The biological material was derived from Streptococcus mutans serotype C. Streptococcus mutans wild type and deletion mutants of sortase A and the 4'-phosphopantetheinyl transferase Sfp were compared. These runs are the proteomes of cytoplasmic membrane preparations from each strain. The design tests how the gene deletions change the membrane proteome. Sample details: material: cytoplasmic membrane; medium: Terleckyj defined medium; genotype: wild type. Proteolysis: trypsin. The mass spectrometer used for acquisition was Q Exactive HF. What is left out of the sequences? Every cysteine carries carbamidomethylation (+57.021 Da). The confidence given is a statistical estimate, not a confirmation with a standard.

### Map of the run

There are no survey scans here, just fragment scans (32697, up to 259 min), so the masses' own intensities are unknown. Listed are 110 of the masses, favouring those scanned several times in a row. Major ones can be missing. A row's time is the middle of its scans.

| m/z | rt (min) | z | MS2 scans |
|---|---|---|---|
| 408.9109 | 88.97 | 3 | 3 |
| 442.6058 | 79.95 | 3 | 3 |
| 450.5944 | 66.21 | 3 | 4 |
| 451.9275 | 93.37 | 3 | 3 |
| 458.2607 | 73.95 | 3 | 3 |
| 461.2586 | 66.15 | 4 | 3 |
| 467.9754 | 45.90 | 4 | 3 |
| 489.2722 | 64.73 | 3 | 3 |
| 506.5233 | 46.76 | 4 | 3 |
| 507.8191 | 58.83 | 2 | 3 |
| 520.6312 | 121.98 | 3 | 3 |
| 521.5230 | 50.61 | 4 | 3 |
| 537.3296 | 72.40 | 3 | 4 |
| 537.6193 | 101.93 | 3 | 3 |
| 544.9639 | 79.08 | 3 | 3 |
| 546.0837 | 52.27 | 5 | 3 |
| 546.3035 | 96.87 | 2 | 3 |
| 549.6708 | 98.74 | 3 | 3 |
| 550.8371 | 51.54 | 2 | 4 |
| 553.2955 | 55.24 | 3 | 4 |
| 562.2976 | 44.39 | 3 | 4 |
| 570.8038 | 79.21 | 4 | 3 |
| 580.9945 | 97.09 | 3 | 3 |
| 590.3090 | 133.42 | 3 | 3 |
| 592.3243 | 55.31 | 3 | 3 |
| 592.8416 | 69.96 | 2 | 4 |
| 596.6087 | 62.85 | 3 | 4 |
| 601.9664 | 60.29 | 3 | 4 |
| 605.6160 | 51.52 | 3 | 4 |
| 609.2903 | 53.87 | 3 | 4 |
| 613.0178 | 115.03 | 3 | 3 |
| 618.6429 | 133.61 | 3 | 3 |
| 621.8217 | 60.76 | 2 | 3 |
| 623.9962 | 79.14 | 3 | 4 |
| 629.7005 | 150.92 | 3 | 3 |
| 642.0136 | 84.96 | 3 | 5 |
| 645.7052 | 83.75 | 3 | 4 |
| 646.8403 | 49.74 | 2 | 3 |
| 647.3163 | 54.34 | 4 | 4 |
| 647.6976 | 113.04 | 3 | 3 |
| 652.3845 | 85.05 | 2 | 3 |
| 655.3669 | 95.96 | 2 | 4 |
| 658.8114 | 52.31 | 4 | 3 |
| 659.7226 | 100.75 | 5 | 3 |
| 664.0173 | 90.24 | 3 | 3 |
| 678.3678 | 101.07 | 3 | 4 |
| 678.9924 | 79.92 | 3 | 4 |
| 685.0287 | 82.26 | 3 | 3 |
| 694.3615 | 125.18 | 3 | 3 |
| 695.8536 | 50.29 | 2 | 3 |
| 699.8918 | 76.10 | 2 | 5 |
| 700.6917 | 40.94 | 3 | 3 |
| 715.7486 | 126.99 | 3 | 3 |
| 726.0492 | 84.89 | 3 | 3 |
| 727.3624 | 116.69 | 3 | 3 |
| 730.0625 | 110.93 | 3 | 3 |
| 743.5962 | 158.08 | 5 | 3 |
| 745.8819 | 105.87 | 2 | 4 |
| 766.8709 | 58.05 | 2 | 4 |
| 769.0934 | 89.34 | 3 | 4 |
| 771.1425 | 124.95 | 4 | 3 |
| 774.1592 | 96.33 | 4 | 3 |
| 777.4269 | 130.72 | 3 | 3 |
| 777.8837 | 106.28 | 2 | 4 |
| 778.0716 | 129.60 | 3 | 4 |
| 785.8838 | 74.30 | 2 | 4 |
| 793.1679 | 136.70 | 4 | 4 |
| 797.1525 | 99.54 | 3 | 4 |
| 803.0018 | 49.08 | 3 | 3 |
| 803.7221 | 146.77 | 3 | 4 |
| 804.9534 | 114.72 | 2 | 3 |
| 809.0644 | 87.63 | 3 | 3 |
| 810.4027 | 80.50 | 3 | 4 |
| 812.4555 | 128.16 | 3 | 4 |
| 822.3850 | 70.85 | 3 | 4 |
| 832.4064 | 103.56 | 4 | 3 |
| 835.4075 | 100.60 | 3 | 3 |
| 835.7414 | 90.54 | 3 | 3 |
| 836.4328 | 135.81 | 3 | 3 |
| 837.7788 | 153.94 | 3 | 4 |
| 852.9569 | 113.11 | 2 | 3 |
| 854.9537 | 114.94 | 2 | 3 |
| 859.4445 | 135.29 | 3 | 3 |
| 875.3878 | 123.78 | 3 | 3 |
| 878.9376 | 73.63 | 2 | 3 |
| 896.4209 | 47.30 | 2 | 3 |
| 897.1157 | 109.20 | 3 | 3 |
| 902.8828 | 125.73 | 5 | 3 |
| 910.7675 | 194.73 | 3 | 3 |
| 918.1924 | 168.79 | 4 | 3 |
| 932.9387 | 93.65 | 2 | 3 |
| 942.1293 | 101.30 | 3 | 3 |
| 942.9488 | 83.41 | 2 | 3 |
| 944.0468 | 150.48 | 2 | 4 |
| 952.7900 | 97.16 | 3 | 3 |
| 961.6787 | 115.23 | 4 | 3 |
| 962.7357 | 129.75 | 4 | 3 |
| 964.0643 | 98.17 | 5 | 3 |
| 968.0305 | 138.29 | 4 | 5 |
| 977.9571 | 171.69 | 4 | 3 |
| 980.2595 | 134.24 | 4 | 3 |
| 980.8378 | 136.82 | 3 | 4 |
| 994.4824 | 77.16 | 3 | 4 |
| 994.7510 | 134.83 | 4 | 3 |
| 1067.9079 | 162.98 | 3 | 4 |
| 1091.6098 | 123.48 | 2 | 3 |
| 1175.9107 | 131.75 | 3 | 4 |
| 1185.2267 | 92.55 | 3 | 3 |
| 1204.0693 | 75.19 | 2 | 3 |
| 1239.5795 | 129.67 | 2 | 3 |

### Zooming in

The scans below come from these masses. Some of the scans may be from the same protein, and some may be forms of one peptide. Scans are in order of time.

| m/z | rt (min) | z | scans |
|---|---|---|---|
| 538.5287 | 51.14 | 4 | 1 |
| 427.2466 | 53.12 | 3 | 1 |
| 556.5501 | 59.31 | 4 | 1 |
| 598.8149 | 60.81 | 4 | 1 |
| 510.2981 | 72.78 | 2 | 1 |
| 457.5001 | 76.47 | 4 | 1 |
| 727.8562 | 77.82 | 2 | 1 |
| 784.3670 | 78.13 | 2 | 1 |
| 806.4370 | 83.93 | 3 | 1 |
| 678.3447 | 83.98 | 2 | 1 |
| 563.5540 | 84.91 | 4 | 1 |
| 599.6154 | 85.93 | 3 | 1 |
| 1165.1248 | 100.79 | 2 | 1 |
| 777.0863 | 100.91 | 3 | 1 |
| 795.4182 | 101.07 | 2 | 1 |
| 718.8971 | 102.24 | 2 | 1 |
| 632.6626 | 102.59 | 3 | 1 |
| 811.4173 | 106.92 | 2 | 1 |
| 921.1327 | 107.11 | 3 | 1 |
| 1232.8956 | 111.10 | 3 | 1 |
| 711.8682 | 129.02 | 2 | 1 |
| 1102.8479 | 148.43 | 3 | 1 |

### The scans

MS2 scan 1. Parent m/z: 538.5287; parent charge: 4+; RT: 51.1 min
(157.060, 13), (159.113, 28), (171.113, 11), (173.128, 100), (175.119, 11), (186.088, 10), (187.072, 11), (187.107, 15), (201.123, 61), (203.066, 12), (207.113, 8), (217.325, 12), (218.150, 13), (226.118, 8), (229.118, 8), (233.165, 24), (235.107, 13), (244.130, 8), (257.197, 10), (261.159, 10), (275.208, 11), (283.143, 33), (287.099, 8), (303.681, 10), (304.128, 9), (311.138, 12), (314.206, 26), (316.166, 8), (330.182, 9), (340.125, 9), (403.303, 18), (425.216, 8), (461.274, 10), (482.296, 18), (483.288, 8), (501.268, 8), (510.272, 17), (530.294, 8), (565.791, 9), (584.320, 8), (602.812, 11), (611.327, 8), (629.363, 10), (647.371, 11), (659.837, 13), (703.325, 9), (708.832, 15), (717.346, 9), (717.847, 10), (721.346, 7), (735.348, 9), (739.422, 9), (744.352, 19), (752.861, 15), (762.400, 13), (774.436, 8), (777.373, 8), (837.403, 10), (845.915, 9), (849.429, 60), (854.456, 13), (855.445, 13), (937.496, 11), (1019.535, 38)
Peak assignments: y2 +KK = 275.208, y3 +K = 403.303, y6 +DED = 762.400, y7 +S = 849.429, y7++ = 425.216, y9 +GI = 1019.535, y9++ = 510.272, y11++ +GQ = 602.812, y12++ +N = 659.837, y13++ +D = 717.346, y14++ +A = 752.861, y16++ +SV = 845.915, b2 +SL = 201.123, b3 +I = 314.206, b4 +F = 461.274, b6 +SV = 647.371, y2-H2O = 257.197, y9-H2O++ = 501.268, y10-NH3++ = 565.791, y13-NH3++ = 708.832, y14-NH3++ = 744.352, y16-NH3++ = 837.403, b5-H2O = 530.294, b6-H2O = 629.363, a2 = 173.128, int(SV-CO) = 159.113, int(VA) = 171.113, int(GQ) = 186.088, int(AD) = 187.072, int(SV) = 187.107, int(SD) = 203.066, int(FS-CO) = 207.113, int(IF-CO) = 233.165, int(FS) = 235.107, int(DK) = 244.130, int(IF) = 261.159, int(DNG) = 287.099, y13++ 13C = 717.847
Best hit: SLIFSVADNGQGISDEDKKK - 99%
From: histidine kinase (IGS65_002630, A0AAX1K4U5)

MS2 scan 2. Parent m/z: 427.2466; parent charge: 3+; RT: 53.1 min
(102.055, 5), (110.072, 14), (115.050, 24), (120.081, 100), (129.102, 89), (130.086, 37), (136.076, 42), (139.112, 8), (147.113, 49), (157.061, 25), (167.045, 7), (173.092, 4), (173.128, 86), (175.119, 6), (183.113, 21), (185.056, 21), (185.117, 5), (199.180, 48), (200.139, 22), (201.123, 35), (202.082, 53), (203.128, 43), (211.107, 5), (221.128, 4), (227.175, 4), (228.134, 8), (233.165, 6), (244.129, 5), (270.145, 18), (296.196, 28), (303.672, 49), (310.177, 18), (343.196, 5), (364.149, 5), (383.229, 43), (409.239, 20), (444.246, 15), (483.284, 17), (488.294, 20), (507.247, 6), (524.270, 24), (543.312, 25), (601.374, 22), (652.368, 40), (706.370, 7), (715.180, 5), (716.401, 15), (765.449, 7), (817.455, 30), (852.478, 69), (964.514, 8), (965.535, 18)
Peak assignments: y1 +K = 147.113, y2 +Y = 310.177, y3 +V = 409.239, y4 +D = 524.270, y5 +K = 652.368, y6 +L = 765.449, y6++ = 383.229, y7 +S = 852.478, y8++ +I = 483.284, b2 +SN = 202.082, y1-H2O = 129.102, y1-NH3 = 130.086, y4-NH3 = 507.247, b2-NH3 = 185.056, int(KDV) = 343.196, int(SLKD) = 444.246, imm Y = 136.076
Best hit: SNLISLKDVYK - 99%
From: PsaA (psaA, Q93D91)

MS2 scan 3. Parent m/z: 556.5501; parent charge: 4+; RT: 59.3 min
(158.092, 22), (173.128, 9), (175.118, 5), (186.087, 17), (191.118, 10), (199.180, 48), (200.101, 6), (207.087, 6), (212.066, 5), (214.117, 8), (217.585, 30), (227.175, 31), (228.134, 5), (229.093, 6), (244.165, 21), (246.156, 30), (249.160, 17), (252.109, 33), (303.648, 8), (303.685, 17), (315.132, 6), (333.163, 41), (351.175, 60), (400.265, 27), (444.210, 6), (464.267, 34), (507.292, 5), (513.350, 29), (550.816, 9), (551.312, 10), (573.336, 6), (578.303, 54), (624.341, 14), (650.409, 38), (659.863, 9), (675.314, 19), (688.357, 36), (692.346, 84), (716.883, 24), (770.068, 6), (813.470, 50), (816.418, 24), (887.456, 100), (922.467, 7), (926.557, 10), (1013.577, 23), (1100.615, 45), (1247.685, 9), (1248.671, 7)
Peak assignments: y2 +PK = 244.165, y3 +R = 400.265, y4 +I = 513.350, y5 +H = 650.409, y6 +Y = 813.470, y7 +L = 926.557, y8 +S = 1013.577, y8++ = 507.292, y9 +S = 1100.615, y9++ = 550.816, y10 +F = 1247.685, y10++ = 624.341, y11++ +A = 659.863, y12++ +N = 716.883, b2 +HN = 252.109, b3 +V = 351.175, b4 +I = 464.267, b5 +N = 578.303, b6 +N = 692.346, b3-H2O = 333.163, b6-NH3 = 675.314, b8-H2O = 887.456, int(NA-CO) = 158.092, int(NA) = 186.087, int(NV) = 214.117, int(IN) = 228.134, int(NN) = 229.093
Best hit: HNVINNVNAFSSLYHIRPK - 99%
From: histidine kinase (IGS65_002630, A0AAX1K4U5)

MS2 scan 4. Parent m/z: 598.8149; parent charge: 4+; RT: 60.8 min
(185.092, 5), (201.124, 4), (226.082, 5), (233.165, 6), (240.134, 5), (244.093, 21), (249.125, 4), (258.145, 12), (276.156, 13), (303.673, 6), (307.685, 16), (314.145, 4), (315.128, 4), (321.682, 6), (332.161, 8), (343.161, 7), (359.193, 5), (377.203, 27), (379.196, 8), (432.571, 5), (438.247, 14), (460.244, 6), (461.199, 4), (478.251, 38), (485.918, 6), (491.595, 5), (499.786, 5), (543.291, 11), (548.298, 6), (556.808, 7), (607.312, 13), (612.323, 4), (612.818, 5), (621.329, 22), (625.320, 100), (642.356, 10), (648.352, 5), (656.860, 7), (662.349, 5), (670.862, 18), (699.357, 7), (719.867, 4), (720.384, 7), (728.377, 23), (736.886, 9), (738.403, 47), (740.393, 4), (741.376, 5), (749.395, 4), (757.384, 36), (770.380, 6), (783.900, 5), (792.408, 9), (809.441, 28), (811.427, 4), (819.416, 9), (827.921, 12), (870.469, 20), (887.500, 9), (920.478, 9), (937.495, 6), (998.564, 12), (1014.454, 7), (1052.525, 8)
Peak assignments: no ion series assigned
Best hit: not identified

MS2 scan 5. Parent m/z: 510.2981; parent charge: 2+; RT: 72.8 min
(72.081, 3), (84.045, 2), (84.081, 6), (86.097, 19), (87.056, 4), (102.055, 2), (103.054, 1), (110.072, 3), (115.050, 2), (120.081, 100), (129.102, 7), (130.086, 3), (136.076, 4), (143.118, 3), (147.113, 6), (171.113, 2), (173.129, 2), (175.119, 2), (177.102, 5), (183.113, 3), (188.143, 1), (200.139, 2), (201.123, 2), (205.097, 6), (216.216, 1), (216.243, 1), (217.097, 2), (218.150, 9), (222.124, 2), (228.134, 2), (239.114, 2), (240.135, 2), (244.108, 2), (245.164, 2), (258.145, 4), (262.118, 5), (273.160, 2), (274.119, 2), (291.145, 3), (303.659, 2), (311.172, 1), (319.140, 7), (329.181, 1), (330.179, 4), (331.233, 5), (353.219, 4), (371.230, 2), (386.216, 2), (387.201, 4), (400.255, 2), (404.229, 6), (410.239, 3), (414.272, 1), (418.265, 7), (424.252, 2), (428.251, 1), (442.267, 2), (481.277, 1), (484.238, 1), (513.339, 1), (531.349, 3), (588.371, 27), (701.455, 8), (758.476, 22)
Peak assignments: y1 +K = 147.113, y2 +A = 218.150, y3 +L = 331.233, y4 +S = 418.265, y5 +L = 531.349, y6 +G = 588.371, y7 +L = 701.455, y8 +G = 758.476, b2 +GG = 115.050, b3 +F = 262.118, b4 +G = 319.140, y1-H2O = 129.102, y1-NH3 = 130.086, y2-H2O = 200.139, y2-NH3 = 201.123, y4-H2O = 400.255, y5-H2O = 513.339, y8-NH3++ = 371.230, b3-H2O = 244.108, a2 = 87.056, a4 = 291.145, int(GL-CO) = 143.118, int(GL) = 171.113, int(GF-CO) = 177.102, int(GF) = 205.097, int(GLG) = 228.134, int(GLS-H2O) = 240.135, int(GLS) = 258.145, imm K-NH3 = 84.081, imm L/I = 86.097, imm F = 120.081
Best hit: GGFGLGLSLAK - 99%
From: histidine kinase (IGS65_002630, A0AAX1K4U5)

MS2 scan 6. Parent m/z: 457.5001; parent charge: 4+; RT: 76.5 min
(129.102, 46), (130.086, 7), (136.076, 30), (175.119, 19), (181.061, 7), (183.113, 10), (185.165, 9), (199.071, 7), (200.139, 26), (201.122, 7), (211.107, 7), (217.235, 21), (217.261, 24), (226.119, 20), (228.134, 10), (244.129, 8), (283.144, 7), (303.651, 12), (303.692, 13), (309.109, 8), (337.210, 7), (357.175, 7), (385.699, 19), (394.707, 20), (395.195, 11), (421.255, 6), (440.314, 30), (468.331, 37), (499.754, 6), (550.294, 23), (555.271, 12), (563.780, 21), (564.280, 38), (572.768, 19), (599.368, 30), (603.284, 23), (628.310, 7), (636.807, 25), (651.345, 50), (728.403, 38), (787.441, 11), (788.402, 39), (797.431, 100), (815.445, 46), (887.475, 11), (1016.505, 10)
Peak assignments: y1 +R = 175.119, y3 +VF = 421.255, y4 +E = 550.294, y5 +T = 651.345, y6 +H = 788.402, y6++ = 394.707, y7 +V = 887.475, y8 +E = 1016.505, b2 +NL = 228.134, y6-H2O++ = 385.699, y8-H2O++ = 499.754, y9-H2O++ = 563.780, y9-NH3++ = 564.280, b2-NH3 = 211.107, a2 = 200.139, int(VQE) = 357.175
Best hit: NLDKIVQEVHTEVFR - 99%
From: Fe-S-cluster oxidoreductase (SMU_688, Q8DV29)

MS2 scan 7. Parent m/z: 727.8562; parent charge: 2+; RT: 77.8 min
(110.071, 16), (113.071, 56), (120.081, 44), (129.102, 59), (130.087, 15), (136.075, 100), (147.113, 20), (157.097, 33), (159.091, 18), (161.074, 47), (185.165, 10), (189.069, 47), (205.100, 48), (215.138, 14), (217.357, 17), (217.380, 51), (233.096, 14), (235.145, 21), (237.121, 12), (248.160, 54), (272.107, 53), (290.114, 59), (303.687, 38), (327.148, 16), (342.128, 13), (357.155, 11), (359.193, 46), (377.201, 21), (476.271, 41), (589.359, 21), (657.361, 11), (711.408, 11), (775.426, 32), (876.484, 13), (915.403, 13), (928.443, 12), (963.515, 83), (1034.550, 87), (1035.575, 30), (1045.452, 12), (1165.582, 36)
Peak assignments: y1 +K = 147.113, y2 +T = 248.160, y3 +E = 377.201, y4 +V = 476.271, y5 +L = 589.359, y6 +W = 775.426, y7 +T = 876.484, y8 +S = 963.515, y9 +A = 1034.550, y10 +M = 1165.582, b2 +GM = 189.069, b3 +T = 290.114, y1-H2O = 129.102, y1-NH3 = 130.087, y3-H2O = 359.193, b3-H2O = 272.107, a2 = 161.074, int(MT-CO) = 205.100, int(MT) = 233.096, imm W = 159.091
Best hit: GMTMASTWLVETK - 99%
From: Glycosyltransferase (IGS65_003980, A0AAX1K4J5)

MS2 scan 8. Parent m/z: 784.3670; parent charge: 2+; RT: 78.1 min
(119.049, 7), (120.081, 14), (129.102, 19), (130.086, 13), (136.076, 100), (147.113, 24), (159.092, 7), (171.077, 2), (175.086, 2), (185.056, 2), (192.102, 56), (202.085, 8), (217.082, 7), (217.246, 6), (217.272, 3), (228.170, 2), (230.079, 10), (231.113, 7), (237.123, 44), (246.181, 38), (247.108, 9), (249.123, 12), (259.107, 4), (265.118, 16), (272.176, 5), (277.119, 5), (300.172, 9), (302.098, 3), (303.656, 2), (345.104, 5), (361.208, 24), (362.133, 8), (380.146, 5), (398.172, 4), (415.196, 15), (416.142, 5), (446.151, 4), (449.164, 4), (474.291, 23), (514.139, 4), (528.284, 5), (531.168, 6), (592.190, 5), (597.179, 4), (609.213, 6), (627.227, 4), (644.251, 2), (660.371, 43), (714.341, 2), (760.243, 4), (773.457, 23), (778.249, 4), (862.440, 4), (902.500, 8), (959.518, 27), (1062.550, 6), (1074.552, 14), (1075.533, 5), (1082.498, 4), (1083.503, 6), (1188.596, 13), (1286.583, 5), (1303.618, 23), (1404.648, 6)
Peak assignments: y1 +K = 147.113, y2 +V = 246.181, y3 +D = 361.208, y4 +L = 474.291, y5 +W = 660.371, y6 +I = 773.457, y7 +E = 902.500, y8 +G = 959.518, y9 +D = 1074.552, y10 +N = 1188.596, y11 +D = 1303.618, y12 +T = 1404.648, b2 +YT = 265.118, b3 +D = 380.146, b5 +ND = 609.213, y1-H2O = 129.102, y1-NH3 = 130.086, y2-H2O = 228.170, y11-NH3 = 1286.583, b2-H2O = 247.108, b3-H2O = 362.133, b5-NH3 = 592.190, b7-NH3 = 778.249, a2 = 237.123, int(TD) = 217.082, int(DN) = 230.079, int(IW-CO) = 272.176, int(IW) = 300.172, int(DGE) = 302.098, int(DND) = 345.104, int(WLD) = 415.196, int(NDGE) = 416.142, int(TDND) = 446.151, int(IWLD) = 528.284, imm Y = 136.076, imm W = 159.092
Best hit: YTDNDGEIWLDVK - 99%
From: histidine kinase (IGS65_002630, A0AAX1K4U5)

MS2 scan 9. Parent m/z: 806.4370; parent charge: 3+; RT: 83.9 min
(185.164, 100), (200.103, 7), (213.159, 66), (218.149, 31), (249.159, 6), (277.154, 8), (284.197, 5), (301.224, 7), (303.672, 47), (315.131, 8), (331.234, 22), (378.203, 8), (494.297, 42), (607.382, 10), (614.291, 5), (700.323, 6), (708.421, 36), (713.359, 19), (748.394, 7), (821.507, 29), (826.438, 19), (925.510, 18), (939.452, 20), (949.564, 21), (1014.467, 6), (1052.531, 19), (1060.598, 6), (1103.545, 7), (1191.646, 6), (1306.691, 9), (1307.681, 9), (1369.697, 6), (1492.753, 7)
Peak assignments: y2 +AK = 218.149, y3 +L = 331.234, y4 +Y = 494.297, y5 +I = 607.382, y6 +T = 708.421, y7 +I = 821.507, y8 +Q = 949.564, y11 +DNQ = 1306.691, y12 +W = 1492.753, b2 +VL = 213.159, b3 +A = 284.197, b8 = 826.438, b9 +V = 925.510, y9-NH3 = 1060.598, a2 = 185.164, int(AQ) = 200.103, int(IY-CO) = 249.159, int(IY) = 277.154, int(AQD) = 315.131, int(TIY) = 378.203
Best hit: VLAQDGKNVWDNQQITIYLAK - 90%
From: Glycosyltransferase (IGS65_003980, A0AAX1K4J5)

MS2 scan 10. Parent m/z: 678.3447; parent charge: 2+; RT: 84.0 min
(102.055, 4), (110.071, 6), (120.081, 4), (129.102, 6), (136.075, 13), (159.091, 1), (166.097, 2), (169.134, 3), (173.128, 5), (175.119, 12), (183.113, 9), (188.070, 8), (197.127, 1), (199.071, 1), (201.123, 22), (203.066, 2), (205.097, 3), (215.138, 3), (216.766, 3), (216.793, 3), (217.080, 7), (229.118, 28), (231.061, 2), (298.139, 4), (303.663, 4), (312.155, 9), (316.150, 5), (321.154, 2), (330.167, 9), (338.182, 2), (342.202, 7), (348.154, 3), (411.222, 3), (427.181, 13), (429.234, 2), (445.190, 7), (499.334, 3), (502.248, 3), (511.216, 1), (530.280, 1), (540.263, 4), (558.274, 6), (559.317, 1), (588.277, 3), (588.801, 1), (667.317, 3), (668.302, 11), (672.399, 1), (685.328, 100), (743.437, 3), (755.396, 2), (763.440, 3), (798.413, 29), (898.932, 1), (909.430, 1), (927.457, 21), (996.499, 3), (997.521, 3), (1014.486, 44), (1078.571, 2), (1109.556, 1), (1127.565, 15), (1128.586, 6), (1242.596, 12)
Peak assignments: y1 +R = 175.119, y2 +Y = 338.182, y4 +SY = 588.277, y5 +P = 685.328, y6 +I = 798.413, y7 +E = 927.457, y8 +S = 1014.486, y9 +L = 1127.565, y10 +D = 1242.596, b2 +ID = 229.118, b3 +L = 342.202, b4 +S = 429.234, b5 +E = 558.274, y2-NH3 = 321.154, y5-H2O = 667.317, y5-NH3 = 668.302, y9-H2O = 1109.556, b4-H2O = 411.222, b5-H2O = 540.263, a2 = 201.123, a5 = 530.280, int(SE-H2O) = 199.071, int(SE) = 217.080, int(DLS-H2O) = 298.139, int(LSE-H2O) = 312.155, int(DLS) = 316.150, int(LSE) = 330.167, int(PSY) = 348.154, int(DLSE) = 445.190, int(PSYY) = 511.216, imm E = 102.055, imm Y = 136.075
Best hit: IDLSEIPSYYR - 99%
From: Glycosyltransferase (IGS65_003980, A0AAX1K4J5)

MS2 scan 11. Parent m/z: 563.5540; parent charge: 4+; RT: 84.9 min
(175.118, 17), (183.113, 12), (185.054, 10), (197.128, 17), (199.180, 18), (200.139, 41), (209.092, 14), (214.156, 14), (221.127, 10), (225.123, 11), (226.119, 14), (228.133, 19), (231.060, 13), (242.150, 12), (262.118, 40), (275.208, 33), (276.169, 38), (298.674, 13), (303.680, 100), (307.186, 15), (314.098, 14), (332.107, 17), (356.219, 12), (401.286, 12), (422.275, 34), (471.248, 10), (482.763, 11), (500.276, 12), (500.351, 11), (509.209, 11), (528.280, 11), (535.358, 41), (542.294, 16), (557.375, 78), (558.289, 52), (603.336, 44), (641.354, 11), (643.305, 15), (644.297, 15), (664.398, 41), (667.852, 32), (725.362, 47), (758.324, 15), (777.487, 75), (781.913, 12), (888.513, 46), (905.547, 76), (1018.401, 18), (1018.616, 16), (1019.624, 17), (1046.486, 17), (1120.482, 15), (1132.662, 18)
Peak assignments: y2 +KK = 275.208, y3 +F = 422.275, y4 +L = 535.358, y5 +E = 664.398, y6 +L = 777.487, y7 +Q = 905.547, y8 +I = 1018.616, y9 +N = 1132.662, b2 +IN = 228.133, b4 +KD = 471.248, b5 +A = 542.294, b6 +V = 641.354, y7-NH3 = 888.513, a2 = 200.139, int(DDT-H2O) = 314.098, int(DDT) = 332.107, int(LEL) = 356.219, y8 13C = 1019.624
Best hit: INKDAVDDTFNIQLELFKK - 99%
From: Glycosyltransferase (IGS65_003980, A0AAX1K4J5)

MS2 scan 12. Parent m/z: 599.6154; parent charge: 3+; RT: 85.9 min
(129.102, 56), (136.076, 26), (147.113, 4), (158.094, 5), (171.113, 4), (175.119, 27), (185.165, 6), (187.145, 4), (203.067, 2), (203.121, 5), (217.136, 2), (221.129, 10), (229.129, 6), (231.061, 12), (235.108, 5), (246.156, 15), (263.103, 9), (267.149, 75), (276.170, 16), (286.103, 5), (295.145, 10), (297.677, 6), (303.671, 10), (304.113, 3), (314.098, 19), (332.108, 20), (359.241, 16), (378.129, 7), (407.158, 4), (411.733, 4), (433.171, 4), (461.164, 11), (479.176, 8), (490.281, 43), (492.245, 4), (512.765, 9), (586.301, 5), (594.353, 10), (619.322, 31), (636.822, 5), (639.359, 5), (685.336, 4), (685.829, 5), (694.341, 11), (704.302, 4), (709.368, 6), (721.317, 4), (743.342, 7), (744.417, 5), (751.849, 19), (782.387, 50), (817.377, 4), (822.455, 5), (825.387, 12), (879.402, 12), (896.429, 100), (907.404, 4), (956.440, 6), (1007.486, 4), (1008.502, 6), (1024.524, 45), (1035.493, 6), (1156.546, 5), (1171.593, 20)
Peak assignments: y1 +R = 175.119, y2 +A = 246.156, y3 +I = 359.241, y4 +M = 490.281, y5 +E = 619.322, y6 +Y = 782.387, y7 +N = 896.429, y8 +K = 1024.524, y8++ = 512.765, y9 +F = 1171.593, y9++ = 586.301, y10++ +T = 636.822, y11++ +D = 694.341, y12++ +D = 751.849, y13++ +F = 825.387, b2 +FF = 295.145, y1-NH3 = 158.094, y2-NH3 = 229.129, y7-NH3 = 879.402, y11-H2O++ = 685.336, y11-NH3++ = 685.829, y12-NH3++ = 743.342, a2 = 267.149, int(DD-CO) = 203.067, int(DD) = 231.061, int(FD-CO) = 235.108, int(FD) = 263.103, int(FK) = 276.170, int(DDT-H2O) = 314.098, int(DDT) = 332.108, int(FDD) = 378.129, int(NYE) = 407.158, int(FDDT) = 479.176, int(DTFK) = 492.245, imm Y = 136.076
Best hit: FFDDTFKNYEMIAR - 99%
From: histidine kinase (IGS65_002630, A0AAX1K4U5)

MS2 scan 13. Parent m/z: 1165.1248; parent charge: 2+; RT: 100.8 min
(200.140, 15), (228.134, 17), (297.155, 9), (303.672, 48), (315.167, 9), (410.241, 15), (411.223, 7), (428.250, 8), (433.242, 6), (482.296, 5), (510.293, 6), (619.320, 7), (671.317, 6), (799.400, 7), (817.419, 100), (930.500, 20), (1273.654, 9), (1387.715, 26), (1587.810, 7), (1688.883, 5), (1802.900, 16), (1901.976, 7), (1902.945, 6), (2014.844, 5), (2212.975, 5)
Peak assignments: y4 = 433.242, y5 +W = 619.320, y7 +PT = 817.419, y8 +L = 930.500, y12 = 1387.715, y14 +TV = 1587.810, y15 +T = 1688.883, y16 +N = 1802.900, y17 +V = 1901.976, b2 +QV = 228.134, b3 +S = 315.167, b4 +L = 428.250, y7-H2O = 799.400, b3-H2O = 297.155, b4-H2O = 410.241, b4-NH3 = 411.223, b5-NH3 = 510.293, a2 = 200.140, int(PTWTNA) = 671.317
Best hit: QVSLVNTTVNTELLPTWTNAK - 99%
From: Glycosyltransferase (IGS65_003980, A0AAX1K4J5)

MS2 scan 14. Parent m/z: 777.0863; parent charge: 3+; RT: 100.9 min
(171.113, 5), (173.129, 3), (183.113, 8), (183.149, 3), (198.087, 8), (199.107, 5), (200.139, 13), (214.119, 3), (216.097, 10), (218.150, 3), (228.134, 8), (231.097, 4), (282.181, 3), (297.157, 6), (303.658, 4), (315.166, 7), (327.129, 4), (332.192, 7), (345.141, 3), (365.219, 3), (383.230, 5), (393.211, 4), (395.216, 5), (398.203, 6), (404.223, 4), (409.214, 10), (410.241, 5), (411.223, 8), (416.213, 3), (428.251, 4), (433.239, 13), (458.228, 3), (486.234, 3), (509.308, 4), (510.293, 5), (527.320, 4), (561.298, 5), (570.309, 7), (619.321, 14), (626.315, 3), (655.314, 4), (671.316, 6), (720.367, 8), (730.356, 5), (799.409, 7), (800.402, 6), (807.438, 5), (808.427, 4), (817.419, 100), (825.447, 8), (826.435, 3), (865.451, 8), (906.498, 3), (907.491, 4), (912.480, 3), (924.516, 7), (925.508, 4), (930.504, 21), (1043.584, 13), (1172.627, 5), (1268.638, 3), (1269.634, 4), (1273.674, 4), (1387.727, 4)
Same neutral mass as scan 13, in a different charge state and at about the same time. Recurring here: that scan's b2, b3, b4, y4, y5, y7, y8 and y12.
Peak assignments: y2 +AK = 218.150, y3 +N = 332.192, y4 +T = 433.239, y5 +W = 619.321, y6 +T = 720.367, y7 +P = 817.419, y7++ = 409.214, y8 +L = 930.504, y9 +L = 1043.584, y10 +E = 1172.627, y11 +T = 1273.674, y12 +N = 1387.727, b2 +QV = 228.134, b3 +S = 315.166, b4 +L = 428.251, b5 +V = 527.320, y4-NH3 = 416.213, y7-H2O = 799.409, b3-H2O = 297.157, b4-H2O = 410.241, b4-NH3 = 411.223, b5-H2O = 509.308, b5-NH3 = 510.293, b8-H2O = 825.447, b8-NH3 = 826.435, b9-H2O = 924.516, b12-H2O = 1268.638, b12-NH3 = 1269.634, a2 = 200.139, int(PT-CO) = 171.113, int(NT-H2O) = 198.087, int(PT) = 199.107, int(VN) = 214.119, int(NT) = 216.097, int(TE) = 231.097, int(NTE-H2O) = 327.129, int(NTE) = 345.141, int(PTWT) = 486.234, int(PTWTNA) = 671.316
Best hit: QVSLVNTTVNTELLPTWTNAK - 99%
From: Glycosyltransferase (IGS65_003980, A0AAX1K4J5)

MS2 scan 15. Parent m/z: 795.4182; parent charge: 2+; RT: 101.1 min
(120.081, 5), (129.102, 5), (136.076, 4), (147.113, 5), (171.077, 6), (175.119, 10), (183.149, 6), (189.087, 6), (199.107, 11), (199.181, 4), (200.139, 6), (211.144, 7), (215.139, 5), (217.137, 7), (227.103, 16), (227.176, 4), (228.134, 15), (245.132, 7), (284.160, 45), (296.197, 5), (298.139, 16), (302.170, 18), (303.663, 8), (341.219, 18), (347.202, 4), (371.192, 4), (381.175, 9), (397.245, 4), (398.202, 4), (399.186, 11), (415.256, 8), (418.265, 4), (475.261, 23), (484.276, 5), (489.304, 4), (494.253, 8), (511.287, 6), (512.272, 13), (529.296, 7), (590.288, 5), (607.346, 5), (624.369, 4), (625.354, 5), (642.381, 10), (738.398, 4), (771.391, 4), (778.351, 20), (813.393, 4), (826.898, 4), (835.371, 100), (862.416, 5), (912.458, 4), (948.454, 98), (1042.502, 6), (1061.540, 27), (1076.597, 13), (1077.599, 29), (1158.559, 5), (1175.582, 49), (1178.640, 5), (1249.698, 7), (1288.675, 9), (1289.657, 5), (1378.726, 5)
Peak assignments: y1 +R = 175.119, y3 +AT = 347.202, y4 +Q = 475.261, y5 +D = 590.288, y7 +GM = 778.351, y8 +G = 835.371, y9 +L = 948.454, y10 +I = 1061.540, y11 +N = 1175.582, y12 +L = 1288.675, b2 +ST = 189.087, b3 +L = 302.170, b4 +L = 415.256, b5 +N = 529.296, b6 +I = 642.381, y11-NH3 = 1158.559, b2-H2O = 171.077, b3-H2O = 284.160, b4-H2O = 397.245, b5-H2O = 511.287, b5-NH3 = 512.272, b6-H2O = 624.369, b6-NH3 = 625.354, int(LL-CO) = 199.181, int(LN-CO) = 200.139, int(TL) = 215.139, int(LL) = 227.176, int(LN) = 228.134, int(LLN) = 341.219
Best hit: STLLNILGGMDQATR - 99%
From: PsaA (psaA, Q93D91)

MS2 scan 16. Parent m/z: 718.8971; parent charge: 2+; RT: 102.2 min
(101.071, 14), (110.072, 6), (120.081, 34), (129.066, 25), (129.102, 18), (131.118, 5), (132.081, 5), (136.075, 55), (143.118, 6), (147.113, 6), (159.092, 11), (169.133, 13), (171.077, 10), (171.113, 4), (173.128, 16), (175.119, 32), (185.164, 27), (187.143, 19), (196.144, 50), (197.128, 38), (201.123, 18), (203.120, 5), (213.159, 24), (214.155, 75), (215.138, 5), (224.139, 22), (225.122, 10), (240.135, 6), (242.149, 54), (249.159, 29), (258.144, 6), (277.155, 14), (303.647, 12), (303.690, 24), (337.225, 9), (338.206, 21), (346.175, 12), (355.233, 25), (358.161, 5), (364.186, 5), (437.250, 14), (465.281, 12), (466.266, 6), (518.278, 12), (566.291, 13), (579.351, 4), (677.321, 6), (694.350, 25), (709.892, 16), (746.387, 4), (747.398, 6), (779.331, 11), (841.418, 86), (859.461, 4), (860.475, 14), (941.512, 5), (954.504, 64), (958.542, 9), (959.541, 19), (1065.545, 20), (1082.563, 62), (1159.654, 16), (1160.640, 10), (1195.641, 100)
Peak assignments: y1 +R = 175.119, y3 +YV = 437.250, y4 +E = 566.291, y5 +Q = 694.350, y6 +F = 841.418, y7 +L = 954.504, y8 +Q = 1082.563, y9 +L = 1195.641, b2 +QI = 242.149, b3 +L = 355.233, y5-NH3 = 677.321, y8-NH3 = 1065.545, b2-H2O = 224.139, b2-NH3 = 225.122, b3-H2O = 337.225, b3-NH3 = 338.206, b4-H2O = 465.281, b4-NH3 = 466.266, b5-NH3 = 579.351, a1 = 101.071, a2 = 214.155, prec-H2O++ = 709.892, imm F = 120.081, imm Y = 136.075
Best hit: QILQLFQEYVR - 99%
From: PsaA (psaA, Q93D91)

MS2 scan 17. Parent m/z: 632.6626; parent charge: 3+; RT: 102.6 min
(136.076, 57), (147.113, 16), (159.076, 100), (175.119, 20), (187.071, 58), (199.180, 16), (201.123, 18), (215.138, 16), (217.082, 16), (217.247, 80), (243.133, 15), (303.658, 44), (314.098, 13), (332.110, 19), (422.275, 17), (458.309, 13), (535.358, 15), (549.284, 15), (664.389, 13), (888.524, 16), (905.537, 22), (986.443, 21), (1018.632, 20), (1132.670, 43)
Against scan 11, this peptide measures about 355.22 Da lighter. Recurring here: that scan's y3, y4, y7, y8 and y9. Moved by the same mass: scan 11's b5 to 187.071 (b2 here).
Peak assignments: y1 +K = 147.113, y3 +FK = 422.275, y4 +L = 535.358, y7 +QLE = 905.537, y8 +I = 1018.632, y9 +N = 1132.670, b2 +DA = 187.071, y7-NH3 = 888.524, a2 = 159.076, int(LE-CO) = 215.138, int(DT) = 217.082, int(LE) = 243.133, int(DDT-H2O) = 314.098, int(DDT) = 332.110
Best hit: DAVDDTFNIQLELFKK - 90%
From: Glycosyltransferase (IGS65_003980, A0AAX1K4J5)

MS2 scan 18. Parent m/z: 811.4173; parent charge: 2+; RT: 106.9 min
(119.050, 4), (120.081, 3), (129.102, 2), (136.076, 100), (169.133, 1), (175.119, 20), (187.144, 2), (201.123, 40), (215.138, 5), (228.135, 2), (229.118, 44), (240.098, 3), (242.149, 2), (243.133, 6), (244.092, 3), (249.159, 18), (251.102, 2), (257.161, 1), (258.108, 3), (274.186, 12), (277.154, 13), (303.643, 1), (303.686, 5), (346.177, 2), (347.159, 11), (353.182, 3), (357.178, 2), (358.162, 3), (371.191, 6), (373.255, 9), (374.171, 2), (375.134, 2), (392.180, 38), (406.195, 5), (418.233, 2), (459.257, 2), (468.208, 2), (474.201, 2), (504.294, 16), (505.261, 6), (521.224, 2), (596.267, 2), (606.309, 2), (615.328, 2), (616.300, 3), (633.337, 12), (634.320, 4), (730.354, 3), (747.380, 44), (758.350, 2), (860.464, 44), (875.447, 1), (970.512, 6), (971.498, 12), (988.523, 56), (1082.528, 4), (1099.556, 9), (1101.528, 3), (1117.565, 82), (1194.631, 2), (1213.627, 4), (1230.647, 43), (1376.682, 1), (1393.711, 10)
Peak assignments: y1 +R = 175.119, y2 +V = 274.186, y3 +V = 373.255, y4 +M = 504.294, y5 +E = 633.337, y6 +N = 747.380, y7 +L = 860.464, y8 +Q = 988.523, y9 +E = 1117.565, y10 +L = 1230.647, y11 +Y = 1393.711, b2 +DL = 229.118, b3 +Y = 392.180, b4 +L = 505.261, b7 +EQL = 875.447, y2-NH3 = 257.161, y5-H2O = 615.328, y6-NH3 = 730.354, y8-H2O = 970.512, y9-H2O = 1099.556, y10-NH3 = 1213.627, y11-NH3 = 1376.682, b3-H2O = 374.171, b5-H2O = 616.300, a2 = 201.123, int(LE-CO) = 215.138, int(LN) = 228.135, int(EQ-H2O) = 240.098, int(QL) = 242.149, int(LE) = 243.133, int(NE) = 244.092, int(LY-CO) = 249.159, int(EQ) = 258.108, int(LY) = 277.154, int(LEQ-H2O) = 353.182, int(LNE) = 357.178, int(LEQ) = 371.191, int(NEM) = 375.134, int(YLE) = 406.195, int(NEMV) = 474.201, imm Y = 136.076
Best hit: DLYLEQLNEMVVR - 99%
From: Glycosyltransferase (IGS65_003980, A0AAX1K4J5)

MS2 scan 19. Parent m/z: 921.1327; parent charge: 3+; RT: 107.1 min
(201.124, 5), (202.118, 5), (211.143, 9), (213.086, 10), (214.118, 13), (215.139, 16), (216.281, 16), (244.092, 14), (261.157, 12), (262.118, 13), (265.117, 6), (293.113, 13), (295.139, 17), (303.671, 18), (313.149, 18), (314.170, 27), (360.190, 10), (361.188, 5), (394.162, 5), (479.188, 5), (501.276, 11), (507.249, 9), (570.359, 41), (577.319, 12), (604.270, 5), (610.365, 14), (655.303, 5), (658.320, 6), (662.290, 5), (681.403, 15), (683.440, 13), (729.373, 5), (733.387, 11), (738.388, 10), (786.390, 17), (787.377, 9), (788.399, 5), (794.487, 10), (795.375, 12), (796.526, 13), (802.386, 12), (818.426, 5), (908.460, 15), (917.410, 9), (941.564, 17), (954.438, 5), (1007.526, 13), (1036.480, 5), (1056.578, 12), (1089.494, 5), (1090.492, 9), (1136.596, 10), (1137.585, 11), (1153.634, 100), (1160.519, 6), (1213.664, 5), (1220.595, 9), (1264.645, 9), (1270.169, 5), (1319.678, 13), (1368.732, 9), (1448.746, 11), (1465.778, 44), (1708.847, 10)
Peak assignments: y5 = 610.365, y6 +A = 681.403, y7 +L = 794.487, y8 +F = 941.564, y9 +D = 1056.578, y10 +P = 1153.634, y10++ = 577.319, y12 +SQ = 1368.732, y13 +P = 1465.778, y13++ = 733.387, y15 +DQ = 1708.847, b2 +LT = 215.139, b4 +YE = 507.249, b7 +WFN = 954.438, y10-NH3 = 1136.596, y11-NH3 = 1264.645, y13-NH3 = 1448.746, b3-H2O = 360.190, b8-NH3 = 1036.480, int(PD) = 213.086, int(NV) = 214.118, int(DQ) = 244.092, int(FN) = 262.118, int(TY) = 265.117, int(YE) = 293.113, int(QPS-H2O) = 295.139, int(QPS) = 313.149, int(FNV) = 361.188, int(TYE) = 394.162, int(YEW) = 479.188, int(PDFLAN) = 658.320
Best hit: LTYEWFNVDQPSQPDFLANHLVK - 90%
From: Glycosyltransferase (IGS65_003980, A0AAX1K4J5)

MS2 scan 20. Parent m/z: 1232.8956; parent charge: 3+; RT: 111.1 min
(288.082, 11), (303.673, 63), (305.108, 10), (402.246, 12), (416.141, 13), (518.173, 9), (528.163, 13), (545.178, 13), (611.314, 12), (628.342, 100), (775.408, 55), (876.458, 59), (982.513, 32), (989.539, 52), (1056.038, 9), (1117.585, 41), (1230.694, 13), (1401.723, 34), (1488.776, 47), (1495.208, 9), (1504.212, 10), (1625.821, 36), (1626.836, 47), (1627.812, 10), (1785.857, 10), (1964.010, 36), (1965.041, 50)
Peak assignments: y3 +NIR = 402.246, y5 +PE = 628.342, y6 +F = 775.408, y7 +T = 876.458, y8 +L = 989.539, y9 +Q = 1117.585, y10 +I = 1230.694, y12 +GN = 1401.723, y13 +S = 1488.776, y14 +H = 1625.821, y17 +PLQ = 1964.010, y17++ = 982.513, y18++ +F = 1056.038, b3 +GDD = 288.082, b4 +Q = 416.141, b5 +E = 545.178, y5-NH3 = 611.314, b5-NH3 = 528.163, y14 13C = 1626.836
Best hit: GDDQEFSEENCFQFPLQHSGNIQLTFPENIR - 99%
From: Glycosyltransferase (IGS65_003980, A0AAX1K4J5)

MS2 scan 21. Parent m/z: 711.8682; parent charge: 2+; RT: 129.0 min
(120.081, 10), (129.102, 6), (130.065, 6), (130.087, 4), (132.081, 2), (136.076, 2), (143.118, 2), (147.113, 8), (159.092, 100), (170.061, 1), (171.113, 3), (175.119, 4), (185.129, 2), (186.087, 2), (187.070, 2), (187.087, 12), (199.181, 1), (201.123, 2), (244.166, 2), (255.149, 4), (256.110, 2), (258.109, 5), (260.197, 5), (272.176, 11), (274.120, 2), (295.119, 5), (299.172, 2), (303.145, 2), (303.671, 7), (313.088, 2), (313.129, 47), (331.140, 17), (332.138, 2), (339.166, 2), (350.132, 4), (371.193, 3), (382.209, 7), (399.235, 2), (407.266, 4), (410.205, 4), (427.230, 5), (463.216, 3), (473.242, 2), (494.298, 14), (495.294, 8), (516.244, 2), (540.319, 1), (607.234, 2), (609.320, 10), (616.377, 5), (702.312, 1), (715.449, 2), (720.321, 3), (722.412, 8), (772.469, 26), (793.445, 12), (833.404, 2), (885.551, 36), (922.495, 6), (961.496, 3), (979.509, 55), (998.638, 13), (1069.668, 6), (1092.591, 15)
Peak assignments: y1 +K = 147.113, y2 +L = 260.197, y3 +F = 407.266, y4 +S = 494.298, y5 +D = 609.320, y6 +I = 722.412, y7 +A = 793.445, y8 +E = 922.495, y9 +G = 979.509, y10 +I = 1092.591, b3 +GSW = 331.140, y1-H2O = 129.102, y1-NH3 = 130.087, y9-H2O = 961.496, b3-H2O = 313.129, a3 = 303.145, int(IG-CO) = 143.118, int(IG) = 171.113, int(AI) = 185.129, int(GE) = 187.070, int(SW-H2O) = 256.110, int(GEA) = 258.109, int(SW) = 274.120, int(DSF) = 350.132, int(IGEA) = 371.193, int(IDSF) = 463.216, imm F = 120.081, imm W = 159.092
Best hit: GSWIGEAIDSFLK - 99%
From: Glycosyltransferase (IGS65_003980, A0AAX1K4J5)

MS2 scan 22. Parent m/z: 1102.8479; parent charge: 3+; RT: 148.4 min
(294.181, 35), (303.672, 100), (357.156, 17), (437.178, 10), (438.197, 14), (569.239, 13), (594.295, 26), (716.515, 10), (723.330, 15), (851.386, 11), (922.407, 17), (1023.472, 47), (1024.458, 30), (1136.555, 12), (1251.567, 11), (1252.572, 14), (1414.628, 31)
Peak assignments: y2 +FK = 294.181, y5 +GQD = 594.295, y6 +E = 723.330, y7 +Q = 851.386, y9 +TA = 1023.472, y10 +L = 1136.555, int(PQM) = 357.156, int(PDPQ) = 438.197, int(PDPQM) = 569.239
Best hit: VFGYSYYFIAPDPQMIYDLTAQEGQDFK - 90%
From: Glycosyltransferase (IGS65_003980, A0AAX1K4J5)

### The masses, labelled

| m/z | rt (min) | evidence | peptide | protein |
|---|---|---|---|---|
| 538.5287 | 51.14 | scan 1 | SLIFSVADNGQGISDEDKKK | histidine kinase (A0AAX1K4U5) |
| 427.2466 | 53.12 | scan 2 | SNLISLKDVYK | psaA |
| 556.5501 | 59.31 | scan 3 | HNVINNVNAFSSLYHIRPK | histidine kinase (A0AAX1K4U5) |
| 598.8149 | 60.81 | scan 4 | unknown | - |
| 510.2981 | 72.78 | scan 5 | GGFGLGLSLAK | histidine kinase (A0AAX1K4U5) |
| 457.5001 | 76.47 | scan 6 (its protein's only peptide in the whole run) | NLDKIVQEVHTEVFR | Fe-S-cluster oxidoreductase (Q8DV29) (rests on one peptide) |
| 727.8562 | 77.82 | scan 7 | GMTMASTWLVETK | Glycosyltransferase (A0AAX1K4J5) |
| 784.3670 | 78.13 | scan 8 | YTDNDGEIWLDVK | histidine kinase (A0AAX1K4U5) |
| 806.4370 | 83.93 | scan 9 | VLAQDGKNVWDNQQITIYLAK | Glycosyltransferase (A0AAX1K4J5) |
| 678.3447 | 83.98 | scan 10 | IDLSEIPSYYR | Glycosyltransferase (A0AAX1K4J5) |
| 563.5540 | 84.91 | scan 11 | INKDAVDDTFNIQLELFKK | Glycosyltransferase (A0AAX1K4J5) |
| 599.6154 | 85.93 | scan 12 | FFDDTFKNYEMIAR | histidine kinase (A0AAX1K4U5) |
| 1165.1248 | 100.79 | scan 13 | QVSLVNTTVNTELLPTWTNAK | Glycosyltransferase (A0AAX1K4J5) |
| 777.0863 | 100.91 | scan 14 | QVSLVNTTVNTELLPTWTNAK | Glycosyltransferase (A0AAX1K4J5) |
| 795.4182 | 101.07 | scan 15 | STLLNILGGMDQATR | psaA |
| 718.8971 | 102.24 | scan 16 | QILQLFQEYVR | psaA |
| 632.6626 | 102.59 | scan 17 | DAVDDTFNIQLELFKK | Glycosyltransferase (A0AAX1K4J5) |
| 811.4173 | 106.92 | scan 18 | DLYLEQLNEMVVR | Glycosyltransferase (A0AAX1K4J5) |
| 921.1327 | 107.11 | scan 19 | LTYEWFNVDQPSQPDFLANHLVK | Glycosyltransferase (A0AAX1K4J5) |
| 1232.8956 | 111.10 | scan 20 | GDDQEFSEENCFQFPLQHSGNIQLTFPENIR | Glycosyltransferase (A0AAX1K4J5) |
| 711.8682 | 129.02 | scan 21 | GSWIGEAIDSFLK | Glycosyltransferase (A0AAX1K4J5) |
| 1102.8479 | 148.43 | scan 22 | VFGYSYYFIAPDPQMIYDLTAQEGQDFK | Glycosyltransferase (A0AAX1K4J5) |

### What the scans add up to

- Scans 1, 3, 5, 8 and 12: 5 peptides of histidine kinase (IGS65_002630, A0AAX1K4U5). These scans cover residues 103-121, 292-305, 342-354, 359-378 and 395-405 of its 435 residues.
- Scans 2, 15 and 16: 3 peptides of PsaA (psaA, Q93D91). These scans cover residues 2-12, 49-63 and 178-188 of its 235 residues.
- Scans 7, 9, 10, 11, 13, 14, 17, 18, 19, 20, 21 and 22: 11 peptides of Glycosyltransferase (IGS65_003980, A0AAX1K4J5). These scans cover residues 14-26, 157-169, 178-196, 265-316, 320-402 and 429-441 of its 465 residues.